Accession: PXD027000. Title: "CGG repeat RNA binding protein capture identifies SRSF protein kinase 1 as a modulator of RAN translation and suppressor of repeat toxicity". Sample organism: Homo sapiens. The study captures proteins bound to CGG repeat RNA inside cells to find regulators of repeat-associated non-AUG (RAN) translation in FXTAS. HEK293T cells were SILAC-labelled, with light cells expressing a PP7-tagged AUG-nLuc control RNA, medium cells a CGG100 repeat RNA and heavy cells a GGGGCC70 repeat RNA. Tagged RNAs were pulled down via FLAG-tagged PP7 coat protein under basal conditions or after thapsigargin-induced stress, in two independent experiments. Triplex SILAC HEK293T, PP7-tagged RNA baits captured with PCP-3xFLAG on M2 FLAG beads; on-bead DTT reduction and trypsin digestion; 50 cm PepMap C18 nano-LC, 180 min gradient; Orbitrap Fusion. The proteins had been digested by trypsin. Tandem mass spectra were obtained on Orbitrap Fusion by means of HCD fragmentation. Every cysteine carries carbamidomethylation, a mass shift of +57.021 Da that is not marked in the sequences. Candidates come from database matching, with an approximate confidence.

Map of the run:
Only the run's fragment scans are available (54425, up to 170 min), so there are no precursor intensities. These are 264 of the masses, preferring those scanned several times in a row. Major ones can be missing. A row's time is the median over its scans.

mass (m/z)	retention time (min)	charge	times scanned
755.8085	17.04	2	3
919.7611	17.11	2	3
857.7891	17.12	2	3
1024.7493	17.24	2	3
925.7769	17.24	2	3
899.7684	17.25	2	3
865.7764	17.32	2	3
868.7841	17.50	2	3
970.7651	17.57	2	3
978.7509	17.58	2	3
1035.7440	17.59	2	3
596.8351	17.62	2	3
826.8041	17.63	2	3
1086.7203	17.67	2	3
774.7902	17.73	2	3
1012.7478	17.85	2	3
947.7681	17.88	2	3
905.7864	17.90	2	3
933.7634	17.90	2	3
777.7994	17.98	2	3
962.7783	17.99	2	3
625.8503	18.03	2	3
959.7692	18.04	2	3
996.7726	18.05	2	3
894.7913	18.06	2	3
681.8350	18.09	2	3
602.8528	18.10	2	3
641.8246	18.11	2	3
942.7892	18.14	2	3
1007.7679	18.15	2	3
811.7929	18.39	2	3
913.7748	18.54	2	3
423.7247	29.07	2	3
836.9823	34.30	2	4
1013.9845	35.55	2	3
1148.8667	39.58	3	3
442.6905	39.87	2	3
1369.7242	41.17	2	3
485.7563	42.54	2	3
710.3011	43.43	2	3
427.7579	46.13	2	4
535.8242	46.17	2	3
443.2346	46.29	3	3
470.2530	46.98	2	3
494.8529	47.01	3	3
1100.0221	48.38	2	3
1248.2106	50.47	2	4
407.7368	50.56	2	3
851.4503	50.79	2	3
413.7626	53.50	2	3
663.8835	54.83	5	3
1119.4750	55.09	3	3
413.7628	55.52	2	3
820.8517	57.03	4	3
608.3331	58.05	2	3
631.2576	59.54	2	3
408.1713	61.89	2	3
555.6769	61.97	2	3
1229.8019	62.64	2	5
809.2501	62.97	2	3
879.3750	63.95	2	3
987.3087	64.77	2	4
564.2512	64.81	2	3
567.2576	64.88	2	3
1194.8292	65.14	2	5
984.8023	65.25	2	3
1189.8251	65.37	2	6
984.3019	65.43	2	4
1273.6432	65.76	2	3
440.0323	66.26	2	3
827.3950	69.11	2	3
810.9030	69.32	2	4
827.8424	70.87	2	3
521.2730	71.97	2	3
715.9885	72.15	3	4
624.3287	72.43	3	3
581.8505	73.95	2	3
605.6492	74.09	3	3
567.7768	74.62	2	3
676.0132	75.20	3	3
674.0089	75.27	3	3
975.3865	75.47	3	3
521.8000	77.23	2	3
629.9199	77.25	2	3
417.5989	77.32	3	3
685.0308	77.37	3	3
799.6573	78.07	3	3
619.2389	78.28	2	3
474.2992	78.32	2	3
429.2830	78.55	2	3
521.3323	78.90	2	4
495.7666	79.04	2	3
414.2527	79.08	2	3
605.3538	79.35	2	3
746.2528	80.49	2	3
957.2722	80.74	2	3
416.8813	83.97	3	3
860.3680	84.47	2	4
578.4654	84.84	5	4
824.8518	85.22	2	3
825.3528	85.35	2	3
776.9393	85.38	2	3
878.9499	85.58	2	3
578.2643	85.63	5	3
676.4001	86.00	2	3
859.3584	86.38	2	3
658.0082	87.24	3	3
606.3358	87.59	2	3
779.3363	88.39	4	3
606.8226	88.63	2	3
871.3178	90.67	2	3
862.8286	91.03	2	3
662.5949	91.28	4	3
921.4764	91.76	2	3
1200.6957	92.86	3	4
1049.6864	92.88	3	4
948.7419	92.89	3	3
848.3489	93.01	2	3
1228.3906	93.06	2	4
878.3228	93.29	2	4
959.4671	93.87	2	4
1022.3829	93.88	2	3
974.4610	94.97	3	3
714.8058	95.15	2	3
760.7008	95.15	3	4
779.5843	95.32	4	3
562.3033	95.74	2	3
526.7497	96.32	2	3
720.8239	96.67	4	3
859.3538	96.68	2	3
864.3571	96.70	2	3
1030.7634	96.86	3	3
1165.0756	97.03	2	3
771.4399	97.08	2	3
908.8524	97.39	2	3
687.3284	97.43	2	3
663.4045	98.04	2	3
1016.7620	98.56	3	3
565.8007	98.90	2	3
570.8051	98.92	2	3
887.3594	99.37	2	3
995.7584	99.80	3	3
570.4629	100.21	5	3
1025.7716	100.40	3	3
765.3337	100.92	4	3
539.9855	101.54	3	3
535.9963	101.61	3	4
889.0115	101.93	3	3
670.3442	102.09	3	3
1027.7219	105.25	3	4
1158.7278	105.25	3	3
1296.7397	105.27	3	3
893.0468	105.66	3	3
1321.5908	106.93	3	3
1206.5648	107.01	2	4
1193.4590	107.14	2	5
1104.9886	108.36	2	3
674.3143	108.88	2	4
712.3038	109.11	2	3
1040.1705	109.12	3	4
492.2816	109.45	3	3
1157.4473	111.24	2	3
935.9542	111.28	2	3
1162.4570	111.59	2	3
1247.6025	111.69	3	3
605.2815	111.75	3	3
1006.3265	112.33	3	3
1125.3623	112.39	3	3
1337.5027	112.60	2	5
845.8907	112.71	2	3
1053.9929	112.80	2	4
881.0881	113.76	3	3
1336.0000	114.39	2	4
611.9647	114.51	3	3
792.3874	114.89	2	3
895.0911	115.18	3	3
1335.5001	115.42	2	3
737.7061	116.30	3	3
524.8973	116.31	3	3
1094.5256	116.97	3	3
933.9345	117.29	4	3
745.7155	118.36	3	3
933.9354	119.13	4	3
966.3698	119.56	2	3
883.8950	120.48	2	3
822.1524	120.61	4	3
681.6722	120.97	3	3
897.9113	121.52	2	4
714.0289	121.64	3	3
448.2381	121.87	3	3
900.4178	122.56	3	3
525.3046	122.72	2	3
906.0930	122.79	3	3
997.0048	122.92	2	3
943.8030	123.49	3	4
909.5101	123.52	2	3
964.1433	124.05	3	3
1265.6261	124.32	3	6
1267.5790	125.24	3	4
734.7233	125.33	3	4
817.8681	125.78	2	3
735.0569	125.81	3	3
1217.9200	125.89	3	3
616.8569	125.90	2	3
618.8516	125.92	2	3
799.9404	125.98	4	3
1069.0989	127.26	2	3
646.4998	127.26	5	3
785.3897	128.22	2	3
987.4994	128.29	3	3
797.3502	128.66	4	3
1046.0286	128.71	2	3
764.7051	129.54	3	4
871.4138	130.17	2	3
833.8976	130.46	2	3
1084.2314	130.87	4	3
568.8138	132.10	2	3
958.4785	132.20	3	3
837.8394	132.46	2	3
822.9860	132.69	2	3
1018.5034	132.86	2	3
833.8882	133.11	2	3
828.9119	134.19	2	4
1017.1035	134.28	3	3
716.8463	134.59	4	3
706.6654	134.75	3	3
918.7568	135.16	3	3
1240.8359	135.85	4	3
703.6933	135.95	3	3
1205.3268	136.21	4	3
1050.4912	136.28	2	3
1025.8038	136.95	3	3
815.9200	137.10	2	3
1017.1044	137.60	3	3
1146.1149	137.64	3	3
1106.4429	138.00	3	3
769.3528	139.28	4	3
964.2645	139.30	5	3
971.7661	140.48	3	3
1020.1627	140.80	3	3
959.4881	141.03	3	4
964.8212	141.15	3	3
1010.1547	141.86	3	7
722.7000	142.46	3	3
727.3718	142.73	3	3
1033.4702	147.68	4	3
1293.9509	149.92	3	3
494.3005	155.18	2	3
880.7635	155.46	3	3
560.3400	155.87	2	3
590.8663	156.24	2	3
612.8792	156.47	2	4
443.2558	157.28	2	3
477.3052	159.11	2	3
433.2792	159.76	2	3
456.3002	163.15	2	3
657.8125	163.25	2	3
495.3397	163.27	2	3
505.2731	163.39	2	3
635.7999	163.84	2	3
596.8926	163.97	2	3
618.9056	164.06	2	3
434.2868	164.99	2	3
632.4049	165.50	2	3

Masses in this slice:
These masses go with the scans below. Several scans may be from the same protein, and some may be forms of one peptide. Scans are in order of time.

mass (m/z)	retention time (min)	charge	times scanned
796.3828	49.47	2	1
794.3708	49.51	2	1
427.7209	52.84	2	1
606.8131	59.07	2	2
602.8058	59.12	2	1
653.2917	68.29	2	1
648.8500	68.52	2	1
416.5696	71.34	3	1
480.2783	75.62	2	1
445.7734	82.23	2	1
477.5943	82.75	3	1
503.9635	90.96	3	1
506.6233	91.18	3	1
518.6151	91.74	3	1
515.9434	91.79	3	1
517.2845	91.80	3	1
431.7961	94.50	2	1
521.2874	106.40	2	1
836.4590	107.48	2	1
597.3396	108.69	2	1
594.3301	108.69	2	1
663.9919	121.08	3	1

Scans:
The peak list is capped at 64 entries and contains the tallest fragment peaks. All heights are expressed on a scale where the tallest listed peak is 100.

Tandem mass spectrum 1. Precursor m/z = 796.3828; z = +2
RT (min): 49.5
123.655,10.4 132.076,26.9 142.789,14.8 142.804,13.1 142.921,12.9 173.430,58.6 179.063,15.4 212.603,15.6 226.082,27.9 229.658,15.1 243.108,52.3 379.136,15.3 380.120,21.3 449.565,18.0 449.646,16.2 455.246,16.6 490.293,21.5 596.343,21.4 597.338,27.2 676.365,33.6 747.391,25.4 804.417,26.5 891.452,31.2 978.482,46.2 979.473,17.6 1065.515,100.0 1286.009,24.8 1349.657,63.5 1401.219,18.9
What it could be:
  NQGGGLSSSGAGEGQGPK[Label:2H(4)] 90%
From: Bifunctional glutamate/proline--tRNA ligase (EPRS1, P07814)
What each peak is:
- y12, 1065.515
- y16, 1349.657
- b2, 243.108
- y11, 978.482
- y7, 676.365
- y10, 891.452
- b2-NH3, 226.082
- y9, 804.417
- y8, 747.391
- y5, 490.293

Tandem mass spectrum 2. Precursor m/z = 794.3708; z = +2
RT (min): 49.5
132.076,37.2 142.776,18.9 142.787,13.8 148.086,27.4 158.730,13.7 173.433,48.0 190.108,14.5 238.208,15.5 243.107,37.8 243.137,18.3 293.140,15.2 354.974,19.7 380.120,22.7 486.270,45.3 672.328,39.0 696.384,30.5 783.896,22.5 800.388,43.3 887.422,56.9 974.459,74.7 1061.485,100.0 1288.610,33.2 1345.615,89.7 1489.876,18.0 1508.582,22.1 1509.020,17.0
Against scan 1, the neutral mass is about 4.02 Da lighter. Recurring here: scan 1's b2. Moved by the same mass: scan 1's y5 to 486.270, y7 to 672.328, y9 to 800.388, y10 to 887.422, y11 to 974.459.
What it could be:
  NQGGGLSSSGAGEGQGPK 90%
From: Bifunctional glutamate/proline--tRNA ligase (EPRS1, P07814)
What each peak is:
- y12, 1061.485
- y16, 1345.615
- y11, 974.459
- y10, 887.422
- y5, 486.270
- y9, 800.388
- y7, 672.328
- b2, 243.107
- y15, 1288.610

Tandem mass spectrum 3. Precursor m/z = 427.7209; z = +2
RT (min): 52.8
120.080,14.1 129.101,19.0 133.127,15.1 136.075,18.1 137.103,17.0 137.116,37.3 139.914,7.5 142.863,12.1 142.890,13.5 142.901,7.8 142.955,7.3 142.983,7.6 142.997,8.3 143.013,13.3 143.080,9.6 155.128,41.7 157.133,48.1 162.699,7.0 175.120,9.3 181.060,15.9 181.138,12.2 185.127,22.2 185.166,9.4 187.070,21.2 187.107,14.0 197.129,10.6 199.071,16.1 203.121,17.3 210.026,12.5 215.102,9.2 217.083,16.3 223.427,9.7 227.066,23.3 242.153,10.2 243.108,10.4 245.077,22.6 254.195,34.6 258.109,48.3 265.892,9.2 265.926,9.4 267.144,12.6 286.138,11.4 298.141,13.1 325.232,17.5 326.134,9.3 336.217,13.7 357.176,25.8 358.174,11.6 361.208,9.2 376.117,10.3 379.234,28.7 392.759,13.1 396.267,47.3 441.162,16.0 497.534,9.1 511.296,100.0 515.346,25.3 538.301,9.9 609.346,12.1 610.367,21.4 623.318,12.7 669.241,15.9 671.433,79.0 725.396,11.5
What it could be:
  EDVDAAVK[Label:13C(6)15N(2)] 99%
From: Bifunctional glutamate/proline--tRNA ligase (EPRS1, P07814)
What each peak is:
- y5, 511.296
- internal-DAA, 258.109
- y4, 396.267
- y1, 155.128
- y1-H2O, 137.116
- y2, 254.195
- internal-VDAA, 357.176
- b2-H2O, 227.066
- b2, 245.077
- y6, 610.367
- y3, 325.232
- a2, 217.083
- b4-H2O, 441.162
- y7, 725.396
- internal-VDA, 286.138
- b3-H2O, 326.134

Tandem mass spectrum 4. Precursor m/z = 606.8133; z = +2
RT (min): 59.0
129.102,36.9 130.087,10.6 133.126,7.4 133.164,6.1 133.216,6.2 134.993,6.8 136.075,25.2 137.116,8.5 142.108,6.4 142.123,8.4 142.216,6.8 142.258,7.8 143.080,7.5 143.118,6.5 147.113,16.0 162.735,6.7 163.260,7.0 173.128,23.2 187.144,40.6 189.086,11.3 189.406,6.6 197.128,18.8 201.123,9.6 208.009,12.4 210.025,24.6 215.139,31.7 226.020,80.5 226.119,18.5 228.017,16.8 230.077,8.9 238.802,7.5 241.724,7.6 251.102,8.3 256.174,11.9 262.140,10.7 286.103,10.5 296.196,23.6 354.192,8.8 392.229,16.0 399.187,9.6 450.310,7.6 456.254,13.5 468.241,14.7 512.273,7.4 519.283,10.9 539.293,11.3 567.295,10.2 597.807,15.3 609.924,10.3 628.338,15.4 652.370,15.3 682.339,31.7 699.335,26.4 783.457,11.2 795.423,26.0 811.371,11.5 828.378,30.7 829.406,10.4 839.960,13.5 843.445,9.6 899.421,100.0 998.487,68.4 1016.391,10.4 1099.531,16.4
What it could be:
  LTVAENEAETK[Label:13C(6)15N(2)] 99%
From: Bifunctional glutamate/proline--tRNA ligase (EPRS1, P07814)
What each peak is:
- y8, 899.421
- y9, 998.487
- a2, 187.144
- b2, 215.139
- y7, 828.378
- y6, 699.335
- b3-H2O, 296.196
- b2-H2O, 197.128
- y10, 1099.531
- b6, 628.338
- parent-H2O++, 597.807
- y4, 456.254
- y2, 256.174
- b8-NH3, 811.371
- y5-H2O, 567.295
- y1-H2O, 137.116

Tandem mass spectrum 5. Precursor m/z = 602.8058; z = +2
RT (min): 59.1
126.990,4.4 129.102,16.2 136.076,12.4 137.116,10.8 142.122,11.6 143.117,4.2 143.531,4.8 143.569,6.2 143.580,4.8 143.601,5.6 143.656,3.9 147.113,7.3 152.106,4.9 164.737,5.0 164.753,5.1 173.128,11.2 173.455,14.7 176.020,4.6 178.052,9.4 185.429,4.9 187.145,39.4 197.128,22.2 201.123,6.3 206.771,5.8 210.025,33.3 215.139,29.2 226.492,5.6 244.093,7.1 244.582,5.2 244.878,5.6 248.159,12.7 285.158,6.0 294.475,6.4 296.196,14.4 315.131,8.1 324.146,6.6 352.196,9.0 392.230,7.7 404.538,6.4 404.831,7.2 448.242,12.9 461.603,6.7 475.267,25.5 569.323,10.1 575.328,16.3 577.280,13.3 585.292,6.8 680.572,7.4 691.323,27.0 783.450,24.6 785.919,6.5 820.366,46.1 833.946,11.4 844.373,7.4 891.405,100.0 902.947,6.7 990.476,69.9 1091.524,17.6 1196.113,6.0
Compared with scan 4, this peptide measures about 8.02 Da lighter. The peaks in common include that scan's b2. Shifted by that mass: that scan's y2 to 248.159, y4 to 448.242, y6 to 691.323, y7 to 820.366, y8 to 891.405.
What it could be:
  LTVAENEAETK 99%
From: Bifunctional glutamate/proline--tRNA ligase (EPRS1, P07814)
What each peak is:
- y8, 891.405
- y9, 990.476
- y7, 820.366
- a2, 187.145
- b2, 215.139
- y6, 691.323
- b2-H2O, 197.128
- y10, 1091.524
- y1-H2O, 129.102
- b3-H2O, 296.196
- y5, 577.280
- y4, 448.242
- y2, 248.159
- internal-TV-CO, 173.128
- internal-AEN, 315.131
- y1, 147.113
- internal-EN, 244.093
- internal-TV, 201.123

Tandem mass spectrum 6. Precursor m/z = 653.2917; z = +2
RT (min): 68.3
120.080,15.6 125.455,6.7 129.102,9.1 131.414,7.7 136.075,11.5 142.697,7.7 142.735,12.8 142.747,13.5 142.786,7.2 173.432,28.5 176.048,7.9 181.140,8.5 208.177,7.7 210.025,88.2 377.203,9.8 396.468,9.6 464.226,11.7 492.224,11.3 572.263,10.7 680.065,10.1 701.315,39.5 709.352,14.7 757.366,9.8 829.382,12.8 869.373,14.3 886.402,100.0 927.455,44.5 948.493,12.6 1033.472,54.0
What it could be:
  GSQFGQSCCLR[Label:13C(6)] 99%
From: Bifunctional glutamate/proline--tRNA ligase (EPRS1, P07814)
What each peak is:
- y7, 886.402
- y8, 1033.472
- y5, 701.315
- F immonium, 120.080
- y7-NH3, 869.373
- y6, 829.382
- y9-H2O++, 572.263
- y1, 181.140

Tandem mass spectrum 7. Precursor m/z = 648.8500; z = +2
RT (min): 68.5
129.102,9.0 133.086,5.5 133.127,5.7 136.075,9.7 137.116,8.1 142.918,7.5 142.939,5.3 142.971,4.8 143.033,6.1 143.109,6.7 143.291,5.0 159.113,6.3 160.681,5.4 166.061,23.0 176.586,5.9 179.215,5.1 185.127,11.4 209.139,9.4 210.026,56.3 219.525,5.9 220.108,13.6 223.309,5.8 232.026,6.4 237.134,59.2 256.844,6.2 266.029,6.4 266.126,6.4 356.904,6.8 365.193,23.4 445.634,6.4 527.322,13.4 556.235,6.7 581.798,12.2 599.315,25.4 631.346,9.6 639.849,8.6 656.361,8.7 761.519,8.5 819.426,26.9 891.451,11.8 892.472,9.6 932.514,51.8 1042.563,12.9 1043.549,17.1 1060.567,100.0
What it could be:
  VHQLYETIQR[Label:13C(6)15N(4)] 99%
From: Dynactin subunit 2 (DCTN2, Q13561)
What each peak is:
- y8, 1060.567
- b2, 237.134
- y7, 932.514
- y6, 819.426
- y9++, 599.315
- b3, 365.193
- y8-NH3, 1043.549
- y4, 527.322
- y8-H2O, 1042.563
- y1, 185.127
- Y immonium, 136.075
- a2, 209.139
- y5, 656.361
- parent-H2O++, 639.849
- internal-HQ, 266.126

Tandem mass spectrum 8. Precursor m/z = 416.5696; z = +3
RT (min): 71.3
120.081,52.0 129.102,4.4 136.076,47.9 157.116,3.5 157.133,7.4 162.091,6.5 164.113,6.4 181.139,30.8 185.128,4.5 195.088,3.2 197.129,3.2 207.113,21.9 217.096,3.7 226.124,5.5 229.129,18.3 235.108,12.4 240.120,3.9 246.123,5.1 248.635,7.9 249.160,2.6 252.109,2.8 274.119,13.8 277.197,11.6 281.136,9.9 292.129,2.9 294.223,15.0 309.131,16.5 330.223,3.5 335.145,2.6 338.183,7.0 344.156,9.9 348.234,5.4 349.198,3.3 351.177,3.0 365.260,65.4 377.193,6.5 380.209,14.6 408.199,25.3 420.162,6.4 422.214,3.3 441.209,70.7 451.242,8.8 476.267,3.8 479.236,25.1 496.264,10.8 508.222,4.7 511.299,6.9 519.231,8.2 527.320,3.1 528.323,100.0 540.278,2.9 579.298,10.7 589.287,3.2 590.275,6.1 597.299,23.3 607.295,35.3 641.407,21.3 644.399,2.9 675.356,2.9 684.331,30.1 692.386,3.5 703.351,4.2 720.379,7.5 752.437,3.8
What it could be:
  GGGHVAQIYAIR[Label:13C(6)] 99%
From: Small ribosomal subunit protein uS9 (RPS16, P62249)
What each peak is:
- y4, 528.323
- y3, 365.260
- Y immonium, 136.076
- b7, 607.295
- y1, 181.139
- b5, 408.199
- b6, 479.236
- internal-YA-CO, 207.113
- y5, 641.407
- b4, 309.131
- y2, 294.223
- internal-YA, 235.108
- y2-NH3, 277.197
- a7, 579.298
- a4, 281.136
- a6, 451.242
- b8, 720.379
- internal-AI-CO, 157.133
- y4-NH3, 511.299
- y1-NH3, 164.113
- y3-NH3, 348.234
- internal-AI, 185.128
- b8-NH3, 703.351
- b6++, 240.120
- y6-NH3, 752.437
- a8, 692.386
- b7-H2O, 589.287
- internal-GH, 195.088
- internal-GGHV, 351.177
- internal-GGH, 252.109

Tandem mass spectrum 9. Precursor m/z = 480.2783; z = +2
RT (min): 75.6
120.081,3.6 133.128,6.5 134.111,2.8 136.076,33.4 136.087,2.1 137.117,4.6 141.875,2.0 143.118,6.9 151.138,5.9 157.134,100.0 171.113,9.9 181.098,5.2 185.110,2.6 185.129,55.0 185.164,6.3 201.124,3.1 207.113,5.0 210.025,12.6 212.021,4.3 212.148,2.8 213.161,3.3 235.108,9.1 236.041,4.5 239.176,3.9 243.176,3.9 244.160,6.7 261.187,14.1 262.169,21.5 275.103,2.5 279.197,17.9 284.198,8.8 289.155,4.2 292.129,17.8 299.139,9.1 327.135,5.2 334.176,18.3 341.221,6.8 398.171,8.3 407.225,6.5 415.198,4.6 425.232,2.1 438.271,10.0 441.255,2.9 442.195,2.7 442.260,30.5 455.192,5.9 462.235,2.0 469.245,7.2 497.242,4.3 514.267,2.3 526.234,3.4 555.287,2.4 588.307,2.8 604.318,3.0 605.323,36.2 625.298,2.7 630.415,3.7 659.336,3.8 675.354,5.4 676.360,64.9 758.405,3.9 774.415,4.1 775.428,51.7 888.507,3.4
What it could be:
  ALVAYYQK[Label:2H(4)] 99%
From: Small ribosomal subunit protein uS9 (RPS16, P62249)
What each peak is:
- a2, 157.134
- y5, 676.360
- b2, 185.129
- y6, 775.428
- y4, 605.323
- Y immonium, 136.076
- y3, 442.260
- y2-NH3, 262.169
- internal-VAY, 334.176
- y2, 279.197
- internal-YQ, 292.129
- y2-H2O, 261.187
- internal-VA, 171.113
- internal-AY, 235.108
- internal-YY-CO, 299.139
- b3, 284.198
- internal-AYY, 398.171
- internal-VA-CO, 143.118
- y1-H2O, 133.128
- internal-LV-CO, 185.164
- internal-YYQ, 455.192
- y1, 151.138
- internal-YY, 327.135
- internal-AY-CO, 207.113
- internal-VAYY, 497.242
- y6-NH3, 758.405
- y5-NH3, 659.336
- y7, 888.507
- internal-LV, 213.161
- y1-NH3, 134.111
- y3-NH3, 425.232

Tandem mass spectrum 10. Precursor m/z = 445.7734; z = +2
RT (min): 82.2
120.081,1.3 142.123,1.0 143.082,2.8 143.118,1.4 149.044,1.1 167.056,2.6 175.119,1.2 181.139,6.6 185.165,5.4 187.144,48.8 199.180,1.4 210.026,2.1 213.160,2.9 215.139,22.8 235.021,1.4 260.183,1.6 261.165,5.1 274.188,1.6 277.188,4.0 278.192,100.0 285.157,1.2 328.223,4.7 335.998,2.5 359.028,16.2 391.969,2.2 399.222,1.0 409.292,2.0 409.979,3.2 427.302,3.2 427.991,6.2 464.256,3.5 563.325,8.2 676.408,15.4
What it could be:
  TLLVADPR[Label:13C(6)] 99%
From: Small ribosomal subunit protein uS9 (RPS16, P62249)
What each peak is:
- y2, 278.192
- a2, 187.144
- b2, 215.139
- y6, 676.408
- y5, 563.325
- y1, 181.139
- internal-LV-CO, 185.165
- y2-NH3, 261.165
- b3, 328.223
- y4, 464.256
- internal-LV, 213.160
- y2-H2O, 260.183
- internal-LVAD, 399.222

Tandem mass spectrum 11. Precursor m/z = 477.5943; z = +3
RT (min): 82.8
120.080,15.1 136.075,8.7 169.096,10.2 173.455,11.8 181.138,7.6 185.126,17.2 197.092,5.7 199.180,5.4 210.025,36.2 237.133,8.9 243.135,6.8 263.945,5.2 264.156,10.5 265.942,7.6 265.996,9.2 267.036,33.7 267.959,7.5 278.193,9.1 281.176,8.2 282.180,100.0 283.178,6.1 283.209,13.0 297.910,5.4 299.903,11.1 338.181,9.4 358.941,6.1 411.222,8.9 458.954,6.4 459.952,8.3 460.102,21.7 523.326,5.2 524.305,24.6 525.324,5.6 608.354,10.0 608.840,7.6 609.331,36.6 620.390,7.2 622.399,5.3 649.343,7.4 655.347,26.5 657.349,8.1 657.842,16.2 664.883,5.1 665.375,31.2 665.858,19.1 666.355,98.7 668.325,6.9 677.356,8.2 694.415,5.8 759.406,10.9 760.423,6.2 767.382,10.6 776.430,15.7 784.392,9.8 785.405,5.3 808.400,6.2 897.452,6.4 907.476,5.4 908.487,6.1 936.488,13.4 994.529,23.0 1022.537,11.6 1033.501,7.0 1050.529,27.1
What it could be:
  VNGR[Label:13C(6)15N(4)]PLEMIEPR[Label:13C(6)15N(4)] 99%
From: Small ribosomal subunit protein uS9 (RPS16, P62249)
What each peak is:
- y2, 282.180
- y11++, 666.355
- y10++, 609.331
- y5, 655.347
- y4, 524.305
- y8, 994.529
- y1, 185.126
- y11-NH3++, 657.842
- b7, 776.430
- b7-NH3, 759.406
- y6, 784.392
- internal-NGR[Label:13C(6)15N(4)], 338.181
- y3, 411.222
- y11-H2O++, 657.349
- internal-LE, 243.135
- b8 13C, 908.487
- b2-NH3, 197.092
- b8, 907.476

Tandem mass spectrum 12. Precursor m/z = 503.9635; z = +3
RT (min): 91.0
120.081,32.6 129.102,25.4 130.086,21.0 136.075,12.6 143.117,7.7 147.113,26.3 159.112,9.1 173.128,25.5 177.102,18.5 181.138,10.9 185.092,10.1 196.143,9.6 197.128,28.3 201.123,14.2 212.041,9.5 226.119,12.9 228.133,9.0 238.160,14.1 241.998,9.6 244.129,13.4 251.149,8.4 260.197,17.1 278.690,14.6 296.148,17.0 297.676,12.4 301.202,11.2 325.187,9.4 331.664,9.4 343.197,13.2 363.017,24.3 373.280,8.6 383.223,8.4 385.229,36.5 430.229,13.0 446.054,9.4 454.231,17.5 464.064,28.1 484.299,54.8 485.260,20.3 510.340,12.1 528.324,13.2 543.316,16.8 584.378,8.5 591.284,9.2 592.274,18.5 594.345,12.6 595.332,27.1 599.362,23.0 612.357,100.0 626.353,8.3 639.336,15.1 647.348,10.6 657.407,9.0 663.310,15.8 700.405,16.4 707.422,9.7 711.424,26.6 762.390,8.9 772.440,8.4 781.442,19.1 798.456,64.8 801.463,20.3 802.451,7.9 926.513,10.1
What it could be:
  PSK[Label:2H(4)]GPLQSVQVFGR[Label:13C(6)] 99%
From: Small ribosomal subunit protein uS9 (RPS16, P62249)
What each peak is:
- y5, 612.357
- y7, 798.456
- y4, 484.299
- y3, 385.229
- F immonium, 120.081
- y5-NH3, 595.332
- y6, 711.424
- b8-H2O, 781.442
- y2, 238.160
- y1, 181.138
- b2, 185.092
- y8, 926.513
- b3++, 159.112
- b6, 584.378

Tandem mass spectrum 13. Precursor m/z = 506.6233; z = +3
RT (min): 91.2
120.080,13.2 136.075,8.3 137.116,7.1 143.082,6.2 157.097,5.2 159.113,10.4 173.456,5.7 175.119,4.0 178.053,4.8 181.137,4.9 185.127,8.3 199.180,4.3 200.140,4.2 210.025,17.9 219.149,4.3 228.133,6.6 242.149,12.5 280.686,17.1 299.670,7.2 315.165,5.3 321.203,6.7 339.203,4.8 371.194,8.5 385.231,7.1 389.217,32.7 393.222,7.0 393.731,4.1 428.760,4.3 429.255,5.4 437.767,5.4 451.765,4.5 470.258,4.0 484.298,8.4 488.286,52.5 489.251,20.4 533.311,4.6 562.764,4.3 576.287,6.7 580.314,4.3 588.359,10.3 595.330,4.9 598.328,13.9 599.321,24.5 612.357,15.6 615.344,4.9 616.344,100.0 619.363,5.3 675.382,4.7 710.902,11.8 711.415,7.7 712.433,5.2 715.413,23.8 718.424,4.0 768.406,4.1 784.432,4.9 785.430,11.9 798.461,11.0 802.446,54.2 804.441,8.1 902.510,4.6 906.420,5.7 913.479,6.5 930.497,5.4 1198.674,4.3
What it could be:
  PSK[Label:13C(6)15N(2)]GPLQSVQVFGR[Label:13C(6)15N(4)] 99%
From: Small ribosomal subunit protein uS9 (RPS16, P62249)
What each peak is:
- y5, 616.344
- y7, 802.446
- y4, 488.286
- y3, 389.217
- y5-NH3, 599.321
- y6, 715.413
- F immonium, 120.080
- y2, 242.149
- y13++, 710.902
- b6, 588.359
- y1, 185.127
- b8-H2O++, 393.222
- b3, 321.203
- internal-VQ, 228.133
- y8-NH3, 913.479
- y8, 930.497
- internal-QSV, 315.165
- a2, 157.097
- y7-H2O, 784.432
- internal-PLQ, 339.203
- b9, 902.510
- b9++, 451.765
- internal-VQ-CO, 200.140

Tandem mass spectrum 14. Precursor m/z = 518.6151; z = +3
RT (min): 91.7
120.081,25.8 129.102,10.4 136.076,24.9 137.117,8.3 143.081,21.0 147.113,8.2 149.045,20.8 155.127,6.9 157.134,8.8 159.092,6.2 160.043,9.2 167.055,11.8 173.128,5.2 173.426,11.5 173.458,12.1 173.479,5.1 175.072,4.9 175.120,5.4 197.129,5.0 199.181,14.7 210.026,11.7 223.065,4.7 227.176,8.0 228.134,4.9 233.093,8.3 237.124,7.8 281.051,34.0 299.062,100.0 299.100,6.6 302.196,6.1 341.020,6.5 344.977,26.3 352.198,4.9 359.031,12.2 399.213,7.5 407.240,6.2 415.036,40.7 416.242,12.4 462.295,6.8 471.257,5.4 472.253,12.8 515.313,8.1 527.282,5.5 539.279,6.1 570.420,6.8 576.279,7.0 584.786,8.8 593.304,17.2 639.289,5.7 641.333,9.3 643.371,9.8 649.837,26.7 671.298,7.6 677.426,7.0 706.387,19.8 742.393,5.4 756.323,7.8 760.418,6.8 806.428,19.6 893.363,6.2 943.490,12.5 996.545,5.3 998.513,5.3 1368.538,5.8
What it could be:
  AALLNQHYQVNFK[Label:13C(6)15N(2)] 99%
From: Bifunctional glutamate/proline--tRNA ligase (EPRS1, P07814)
What each peak is:
- y10++, 649.837
- F immonium, 120.081
- Y immonium, 136.076
- b2, 143.081
- y11++, 706.387
- y6, 806.428
- y9++, 593.304
- y7++, 472.253
- y7, 943.490
- y3, 416.242
- y5, 643.371
- y10-NH3++, 641.333
- y9-NH3++, 584.786
- y1-H2O, 137.117
- y4, 515.313
- y3-NH3, 399.213
- y1, 155.127
- y2, 302.196
- y11+++, 471.257

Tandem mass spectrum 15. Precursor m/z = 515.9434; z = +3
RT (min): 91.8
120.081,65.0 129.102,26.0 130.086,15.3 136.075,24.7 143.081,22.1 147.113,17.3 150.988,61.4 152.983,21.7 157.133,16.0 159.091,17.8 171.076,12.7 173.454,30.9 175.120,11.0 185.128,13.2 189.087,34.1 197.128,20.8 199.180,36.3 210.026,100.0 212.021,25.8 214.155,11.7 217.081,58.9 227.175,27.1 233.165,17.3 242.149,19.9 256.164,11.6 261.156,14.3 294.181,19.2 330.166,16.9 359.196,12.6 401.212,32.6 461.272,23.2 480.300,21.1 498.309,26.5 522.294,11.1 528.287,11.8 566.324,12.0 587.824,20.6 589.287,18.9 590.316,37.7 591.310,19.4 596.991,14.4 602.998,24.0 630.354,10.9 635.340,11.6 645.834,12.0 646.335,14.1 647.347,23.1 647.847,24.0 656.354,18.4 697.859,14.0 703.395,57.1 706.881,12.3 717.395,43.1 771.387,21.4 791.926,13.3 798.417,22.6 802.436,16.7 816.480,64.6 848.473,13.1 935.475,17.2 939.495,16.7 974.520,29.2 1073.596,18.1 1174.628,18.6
Relative to scan 14, this peptide measures about 8.02 Da lighter. Shared peaks include that scan's b2. Shifted by that mass, divided by the ion's charge: scan 14's y1 to 147.113, y2 to 294.181, y6 to 798.417, y7 to 935.475, y9++ to 589.287.
What it could be:
  AALLNQHYQVNFK 99%
From: Bifunctional glutamate/proline--tRNA ligase (EPRS1, P07814)
What each peak is:
- F immonium, 120.081
- y1-H2O, 129.102
- Y immonium, 136.075
- y6, 798.417
- b2, 143.081
- y2, 294.181
- y9++, 589.287
- y1, 147.113
- y7, 935.475
- y1-NH3, 130.086
- y10++ 13C, 646.335
- y10++, 645.834
- y5, 635.340
- b3, 256.164
Apparently also in the isolation window: SELLESLNK, charge 2, m/z 516.78; its peaks: b2 217.081, y2 261.156, b3 330.166, y4 461.272, y5 590.316, y6 703.395, y7 816.480

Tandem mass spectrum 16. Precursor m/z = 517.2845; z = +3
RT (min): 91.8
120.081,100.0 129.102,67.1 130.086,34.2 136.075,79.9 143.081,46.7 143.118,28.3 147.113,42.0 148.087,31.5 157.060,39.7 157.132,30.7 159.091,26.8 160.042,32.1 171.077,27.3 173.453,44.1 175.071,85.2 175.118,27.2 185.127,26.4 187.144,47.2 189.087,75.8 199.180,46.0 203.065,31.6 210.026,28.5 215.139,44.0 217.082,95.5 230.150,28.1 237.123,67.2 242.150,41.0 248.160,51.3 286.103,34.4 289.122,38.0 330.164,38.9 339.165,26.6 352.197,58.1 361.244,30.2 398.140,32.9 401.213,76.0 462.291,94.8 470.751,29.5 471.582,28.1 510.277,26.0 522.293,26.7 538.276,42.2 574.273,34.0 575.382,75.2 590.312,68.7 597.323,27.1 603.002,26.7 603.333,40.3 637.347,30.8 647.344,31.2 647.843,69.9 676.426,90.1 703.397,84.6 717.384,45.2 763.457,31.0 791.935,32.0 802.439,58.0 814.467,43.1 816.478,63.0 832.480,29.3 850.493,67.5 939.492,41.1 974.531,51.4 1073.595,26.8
What it could be:
  AALLNQHYQVNFK[Label:2H(4)] 35%
  DTLTKGSSLSTPSKK 5%
  something unlisted 60%
From: Bifunctional glutamate/proline--tRNA ligase (EPRS1, P07814), if the peptide is right
What each peak is for the leading candidate:
- F immonium, 120.081
- Y immonium, 136.075
- y10++, 647.843
- y6, 802.439
- b2, 143.081
- y7, 939.492

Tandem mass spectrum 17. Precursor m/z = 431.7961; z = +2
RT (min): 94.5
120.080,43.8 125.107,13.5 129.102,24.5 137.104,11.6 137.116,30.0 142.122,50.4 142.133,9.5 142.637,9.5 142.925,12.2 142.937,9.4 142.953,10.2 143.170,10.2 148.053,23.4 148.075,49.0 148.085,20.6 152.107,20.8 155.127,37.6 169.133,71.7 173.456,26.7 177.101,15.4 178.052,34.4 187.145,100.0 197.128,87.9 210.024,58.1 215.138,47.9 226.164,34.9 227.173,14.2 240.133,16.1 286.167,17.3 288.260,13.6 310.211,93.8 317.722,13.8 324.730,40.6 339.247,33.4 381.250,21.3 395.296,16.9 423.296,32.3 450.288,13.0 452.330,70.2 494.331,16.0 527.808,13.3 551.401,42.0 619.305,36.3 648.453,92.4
What it could be:
  LTPVLLAK[Label:13C(6)15N(2)] 99%
From: Dynactin subunit 2 (DCTN2, Q13561)
What each peak is:
- a2, 187.145
- internal-PVL, 310.211
- y6, 648.453
- b2-H2O, 197.128
- y4, 452.330
- b2, 215.138
- y5, 551.401
- y6++, 324.730
- y1, 155.127
- y2, 226.164
- y3, 339.247
- internal-PVLL, 423.296
- y1-H2O, 137.116
- internal-PVLLA, 494.331
- internal-LL, 227.173

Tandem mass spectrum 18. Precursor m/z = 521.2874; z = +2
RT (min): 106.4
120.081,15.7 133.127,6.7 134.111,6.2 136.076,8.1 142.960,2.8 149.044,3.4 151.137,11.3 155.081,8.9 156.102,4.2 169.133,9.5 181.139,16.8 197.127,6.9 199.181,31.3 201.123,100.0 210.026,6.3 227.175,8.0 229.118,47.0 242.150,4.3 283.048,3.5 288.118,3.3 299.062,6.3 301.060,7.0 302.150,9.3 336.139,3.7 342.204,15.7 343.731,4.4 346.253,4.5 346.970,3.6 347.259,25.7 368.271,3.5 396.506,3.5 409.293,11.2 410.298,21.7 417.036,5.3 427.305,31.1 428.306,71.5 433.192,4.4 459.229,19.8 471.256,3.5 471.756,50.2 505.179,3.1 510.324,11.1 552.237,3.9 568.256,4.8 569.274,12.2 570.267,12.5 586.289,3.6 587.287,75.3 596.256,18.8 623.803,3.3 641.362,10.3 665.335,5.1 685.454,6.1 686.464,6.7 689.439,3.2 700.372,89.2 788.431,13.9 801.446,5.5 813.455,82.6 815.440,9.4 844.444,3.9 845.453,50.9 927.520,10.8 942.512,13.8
What it could be:
  DILIQYDR[Label:13C(6)] 99%
From: Small ribosomal subunit protein uS9 (RPS16, P62249)
What each peak is:
- a2, 201.123
- y5, 700.372
- y6, 813.455
- y4, 587.287
- b2, 229.118
- internal-IL-CO, 199.181
- y3, 459.229
- y1, 181.139
- b3, 342.204
- y4-NH3, 570.267
- y4-H2O, 569.274
- Y immonium, 136.076
- internal-IL, 227.175
- internal-IQ, 242.150

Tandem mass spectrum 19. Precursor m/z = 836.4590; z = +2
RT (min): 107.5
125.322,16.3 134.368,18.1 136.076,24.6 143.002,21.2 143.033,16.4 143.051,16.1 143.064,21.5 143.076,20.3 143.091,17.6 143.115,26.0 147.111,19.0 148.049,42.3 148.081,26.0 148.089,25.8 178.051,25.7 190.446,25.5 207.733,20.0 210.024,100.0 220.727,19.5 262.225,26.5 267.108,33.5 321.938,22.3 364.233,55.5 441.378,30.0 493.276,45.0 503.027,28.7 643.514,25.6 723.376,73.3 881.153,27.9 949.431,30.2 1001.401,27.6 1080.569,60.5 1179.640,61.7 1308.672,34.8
What it could be:
  LLHEVQELTTEVEK[Label:2H(4)] 80%
  something unlisted 20%
From: Dynactin subunit 2 (DCTN2, Q13561), if the peptide is right
What each peak is:
- y12++, 723.376
- y10, 1179.640
- y9, 1080.569
- b3, 364.233
- b4, 493.276
- y11, 1308.672

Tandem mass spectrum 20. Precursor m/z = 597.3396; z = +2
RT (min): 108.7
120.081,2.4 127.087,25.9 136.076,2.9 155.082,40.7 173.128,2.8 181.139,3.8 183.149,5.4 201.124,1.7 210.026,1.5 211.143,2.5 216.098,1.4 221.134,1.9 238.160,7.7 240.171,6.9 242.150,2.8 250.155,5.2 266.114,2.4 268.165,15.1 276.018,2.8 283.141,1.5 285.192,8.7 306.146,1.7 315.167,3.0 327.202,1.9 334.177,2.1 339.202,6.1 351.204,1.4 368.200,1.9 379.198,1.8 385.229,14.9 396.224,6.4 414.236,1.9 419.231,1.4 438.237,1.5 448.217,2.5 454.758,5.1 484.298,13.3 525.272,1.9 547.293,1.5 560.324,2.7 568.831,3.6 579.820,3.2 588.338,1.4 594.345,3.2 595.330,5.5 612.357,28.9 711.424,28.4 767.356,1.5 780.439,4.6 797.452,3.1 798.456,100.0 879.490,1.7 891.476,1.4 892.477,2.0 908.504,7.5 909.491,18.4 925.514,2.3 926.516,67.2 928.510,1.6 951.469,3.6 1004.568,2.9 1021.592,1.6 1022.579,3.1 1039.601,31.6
Compared with scan 12, the neutral mass is about 316.20 Da lighter. The peaks in common include scan 12's y1, y2, y3, y4, y5, y6, y7 and y8.
What it could be:
  GPLQSVQVFGR[Label:13C(6)] 99%
From: Small ribosomal subunit protein uS9 (RPS16, P62249)
What each peak is:
- y7, 798.456
- y8, 926.516
- b2, 155.082
- y9, 1039.601
- y5, 612.357
- y6, 711.424
- a2, 127.087
- y8-NH3, 909.491
- b3, 268.165
- y3, 385.229
- y4, 484.298
- y2, 238.160
- y8-H2O, 908.504
- a3, 240.171
- b4, 396.224
- internal-PLQ, 339.202
- y5-NH3, 595.330
- internal-PL-CO, 183.149
- b3-H2O, 250.155
- y8-H2O++, 454.758
- y7-H2O, 780.439
- y1, 181.139
- y10++, 568.831
- y9-NH3, 1022.579
- internal-QSV, 315.167
- internal-LQ, 242.150
- internal-PL, 211.143
- F immonium, 120.081
- y3-NH3, 368.200
- y2-NH3, 221.134
- internal-VQV, 327.202
- internal-SVQV, 414.236
- b4-NH3, 379.198
- y9-H2O, 1021.592
- parent-H2O++, 588.338
- internal-QS, 216.098

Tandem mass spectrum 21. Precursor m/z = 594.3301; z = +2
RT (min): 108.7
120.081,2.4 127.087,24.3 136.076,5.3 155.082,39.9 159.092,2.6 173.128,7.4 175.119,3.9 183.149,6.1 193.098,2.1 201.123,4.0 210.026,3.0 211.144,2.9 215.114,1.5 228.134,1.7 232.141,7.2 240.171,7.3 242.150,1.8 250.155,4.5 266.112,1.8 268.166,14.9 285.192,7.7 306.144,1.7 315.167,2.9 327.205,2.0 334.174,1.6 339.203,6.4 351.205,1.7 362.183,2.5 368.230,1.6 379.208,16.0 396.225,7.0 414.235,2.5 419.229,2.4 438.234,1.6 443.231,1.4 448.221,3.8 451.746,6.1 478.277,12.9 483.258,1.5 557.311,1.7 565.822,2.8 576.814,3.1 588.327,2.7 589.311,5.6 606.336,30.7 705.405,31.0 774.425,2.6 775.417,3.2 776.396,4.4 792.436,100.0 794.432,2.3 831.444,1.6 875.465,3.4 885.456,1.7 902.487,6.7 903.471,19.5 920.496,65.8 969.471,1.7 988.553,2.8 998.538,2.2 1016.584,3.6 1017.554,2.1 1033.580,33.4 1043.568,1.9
Compared with scan 20, the neutral mass is about 6.02 Da lighter. Recurring here: scan 20's b2, b3 and b4. Shifted by that mass: that scan's y1 to 175.119, y2 to 232.141, y3 to 379.208, y4 to 478.277, y5 to 606.336.
What it could be:
  GPLQSVQVFGR 99%
From: Small ribosomal subunit protein uS9 (RPS16, P62249)
What each peak is:
- y7, 792.436
- y8, 920.496
- b2, 155.082
- y9, 1033.580
- y6, 705.405
- y5, 606.336
- a2, 127.087
- y8-NH3, 903.471
- y3, 379.208
- b3, 268.166
- y4, 478.277
- a3, 240.171
- y2, 232.141
- b4, 396.225
- y8-H2O, 902.487
- internal-PLQ, 339.203
- y8-H2O++, 451.746
- internal-PL-CO, 183.149
- y5-NH3, 589.311
- b3-H2O, 250.155
- y1, 175.119
- y7-NH3, 775.417
- internal-PL, 211.144
- internal-QSV, 315.167
- y10++, 565.822
- y7-H2O, 774.425
- y3-NH3, 362.183
- internal-SVQV, 414.235
- F immonium, 120.081
- internal-VQV, 327.205
- internal-LQ, 242.150
- internal-VQ, 228.134
- y10-NH3++, 557.311
- a4, 368.230
- y2-NH3, 215.114
- b5, 483.258

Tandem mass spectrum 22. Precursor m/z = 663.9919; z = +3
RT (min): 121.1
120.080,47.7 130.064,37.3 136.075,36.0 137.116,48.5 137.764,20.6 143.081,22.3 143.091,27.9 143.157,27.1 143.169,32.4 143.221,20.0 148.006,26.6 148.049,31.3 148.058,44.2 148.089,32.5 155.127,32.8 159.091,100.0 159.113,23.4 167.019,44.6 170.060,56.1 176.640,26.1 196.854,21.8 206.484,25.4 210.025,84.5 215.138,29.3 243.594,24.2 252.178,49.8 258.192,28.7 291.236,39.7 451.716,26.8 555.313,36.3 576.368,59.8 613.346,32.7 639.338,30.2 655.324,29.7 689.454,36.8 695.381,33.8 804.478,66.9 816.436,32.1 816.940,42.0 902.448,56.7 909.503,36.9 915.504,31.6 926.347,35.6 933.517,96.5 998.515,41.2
What it could be:
  WPEVDDDSIEDLGEVK[Label:13C(6)15N(2)]K[Label:13C(6)15N(2)] 90%
From: Density-regulated protein (DENR, O43583)
What each peak is:
- W immonium, 159.091
- y8, 933.517
- y7, 804.478
- y5, 576.368
- y16++, 902.448
- y1-H2O, 137.116
- y2, 291.236
- y6, 689.454
- b8-H2O, 926.347
- y1, 155.127
- y8-H2O, 915.504

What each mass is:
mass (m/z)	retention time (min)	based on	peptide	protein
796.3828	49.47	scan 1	NQGGGLSSSGAGEGQGPK[Label:2H(4)]	EPRS1
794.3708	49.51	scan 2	NQGGGLSSSGAGEGQGPK	EPRS1
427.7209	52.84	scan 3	EDVDAAVK[Label:13C(6)15N(2)]	EPRS1
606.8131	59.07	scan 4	LTVAENEAETK[Label:13C(6)15N(2)]	EPRS1
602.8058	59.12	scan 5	LTVAENEAETK	EPRS1
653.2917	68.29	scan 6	GSQFGQSCCLR[Label:13C(6)]	EPRS1
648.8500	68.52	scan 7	VHQLYETIQR[Label:13C(6)15N(4)]	DCTN2
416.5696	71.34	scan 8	GGGHVAQIYAIR[Label:13C(6)]	RPS16
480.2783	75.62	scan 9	ALVAYYQK[Label:2H(4)]	RPS16
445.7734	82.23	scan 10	TLLVADPR[Label:13C(6)]	RPS16
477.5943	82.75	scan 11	VNGR[Label:13C(6)15N(4)]PLEMIEPR[Label:13C(6)15N(4)]	RPS16
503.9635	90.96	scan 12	PSK[Label:2H(4)]GPLQSVQVFGR[Label:13C(6)]	RPS16
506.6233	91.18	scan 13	PSK[Label:13C(6)15N(2)]GPLQSVQVFGR[Label:13C(6)15N(4)]	RPS16
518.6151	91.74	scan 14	AALLNQHYQVNFK[Label:13C(6)15N(2)]	EPRS1
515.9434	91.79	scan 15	AALLNQHYQVNFK	EPRS1
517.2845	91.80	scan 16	AALLNQHYQVNFK[Label:2H(4)] (only a guess)	EPRS1, if the peptide is right
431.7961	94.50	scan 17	LTPVLLAK[Label:13C(6)15N(2)]	DCTN2
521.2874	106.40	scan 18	DILIQYDR[Label:13C(6)]	RPS16
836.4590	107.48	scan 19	LLHEVQELTTEVEK[Label:2H(4)] (uncertain)	DCTN2, if the peptide is right
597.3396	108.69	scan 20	GPLQSVQVFGR[Label:13C(6)]	RPS16
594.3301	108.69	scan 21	GPLQSVQVFGR	RPS16
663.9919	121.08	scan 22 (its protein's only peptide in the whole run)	WPEVDDDSIEDLGEVK[Label:13C(6)15N(2)]K[Label:13C(6)15N(2)]	DENR (rests on one peptide)

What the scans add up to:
- Scans 1, 2, 3, 4, 5, 6, 14 and 15: 5 peptides of Bifunctional glutamate/proline--tRNA ligase (EPRS1, P07814). These scans cover residues 217-229, 329-339, 775-782, 992-1009 and 1390-1400 of its 1512 residues. Scan 16 may belong here too.
- Scans 7 and 17: 2 peptides of Dynactin subunit 2 (DCTN2, Q13561). These scans cover residues 133-140 and 309-318 of its 401 residues. Scan 19 may belong here too.
- Scans 8, 9, 10, 11, 12, 13, 18, 20 and 21: 7 peptides of Small ribosomal subunit protein uS9 (RPS16, P62249). These scans cover residues 2-15, 34-45, 74-85, 91-98 and 110-125 of its 146 residues.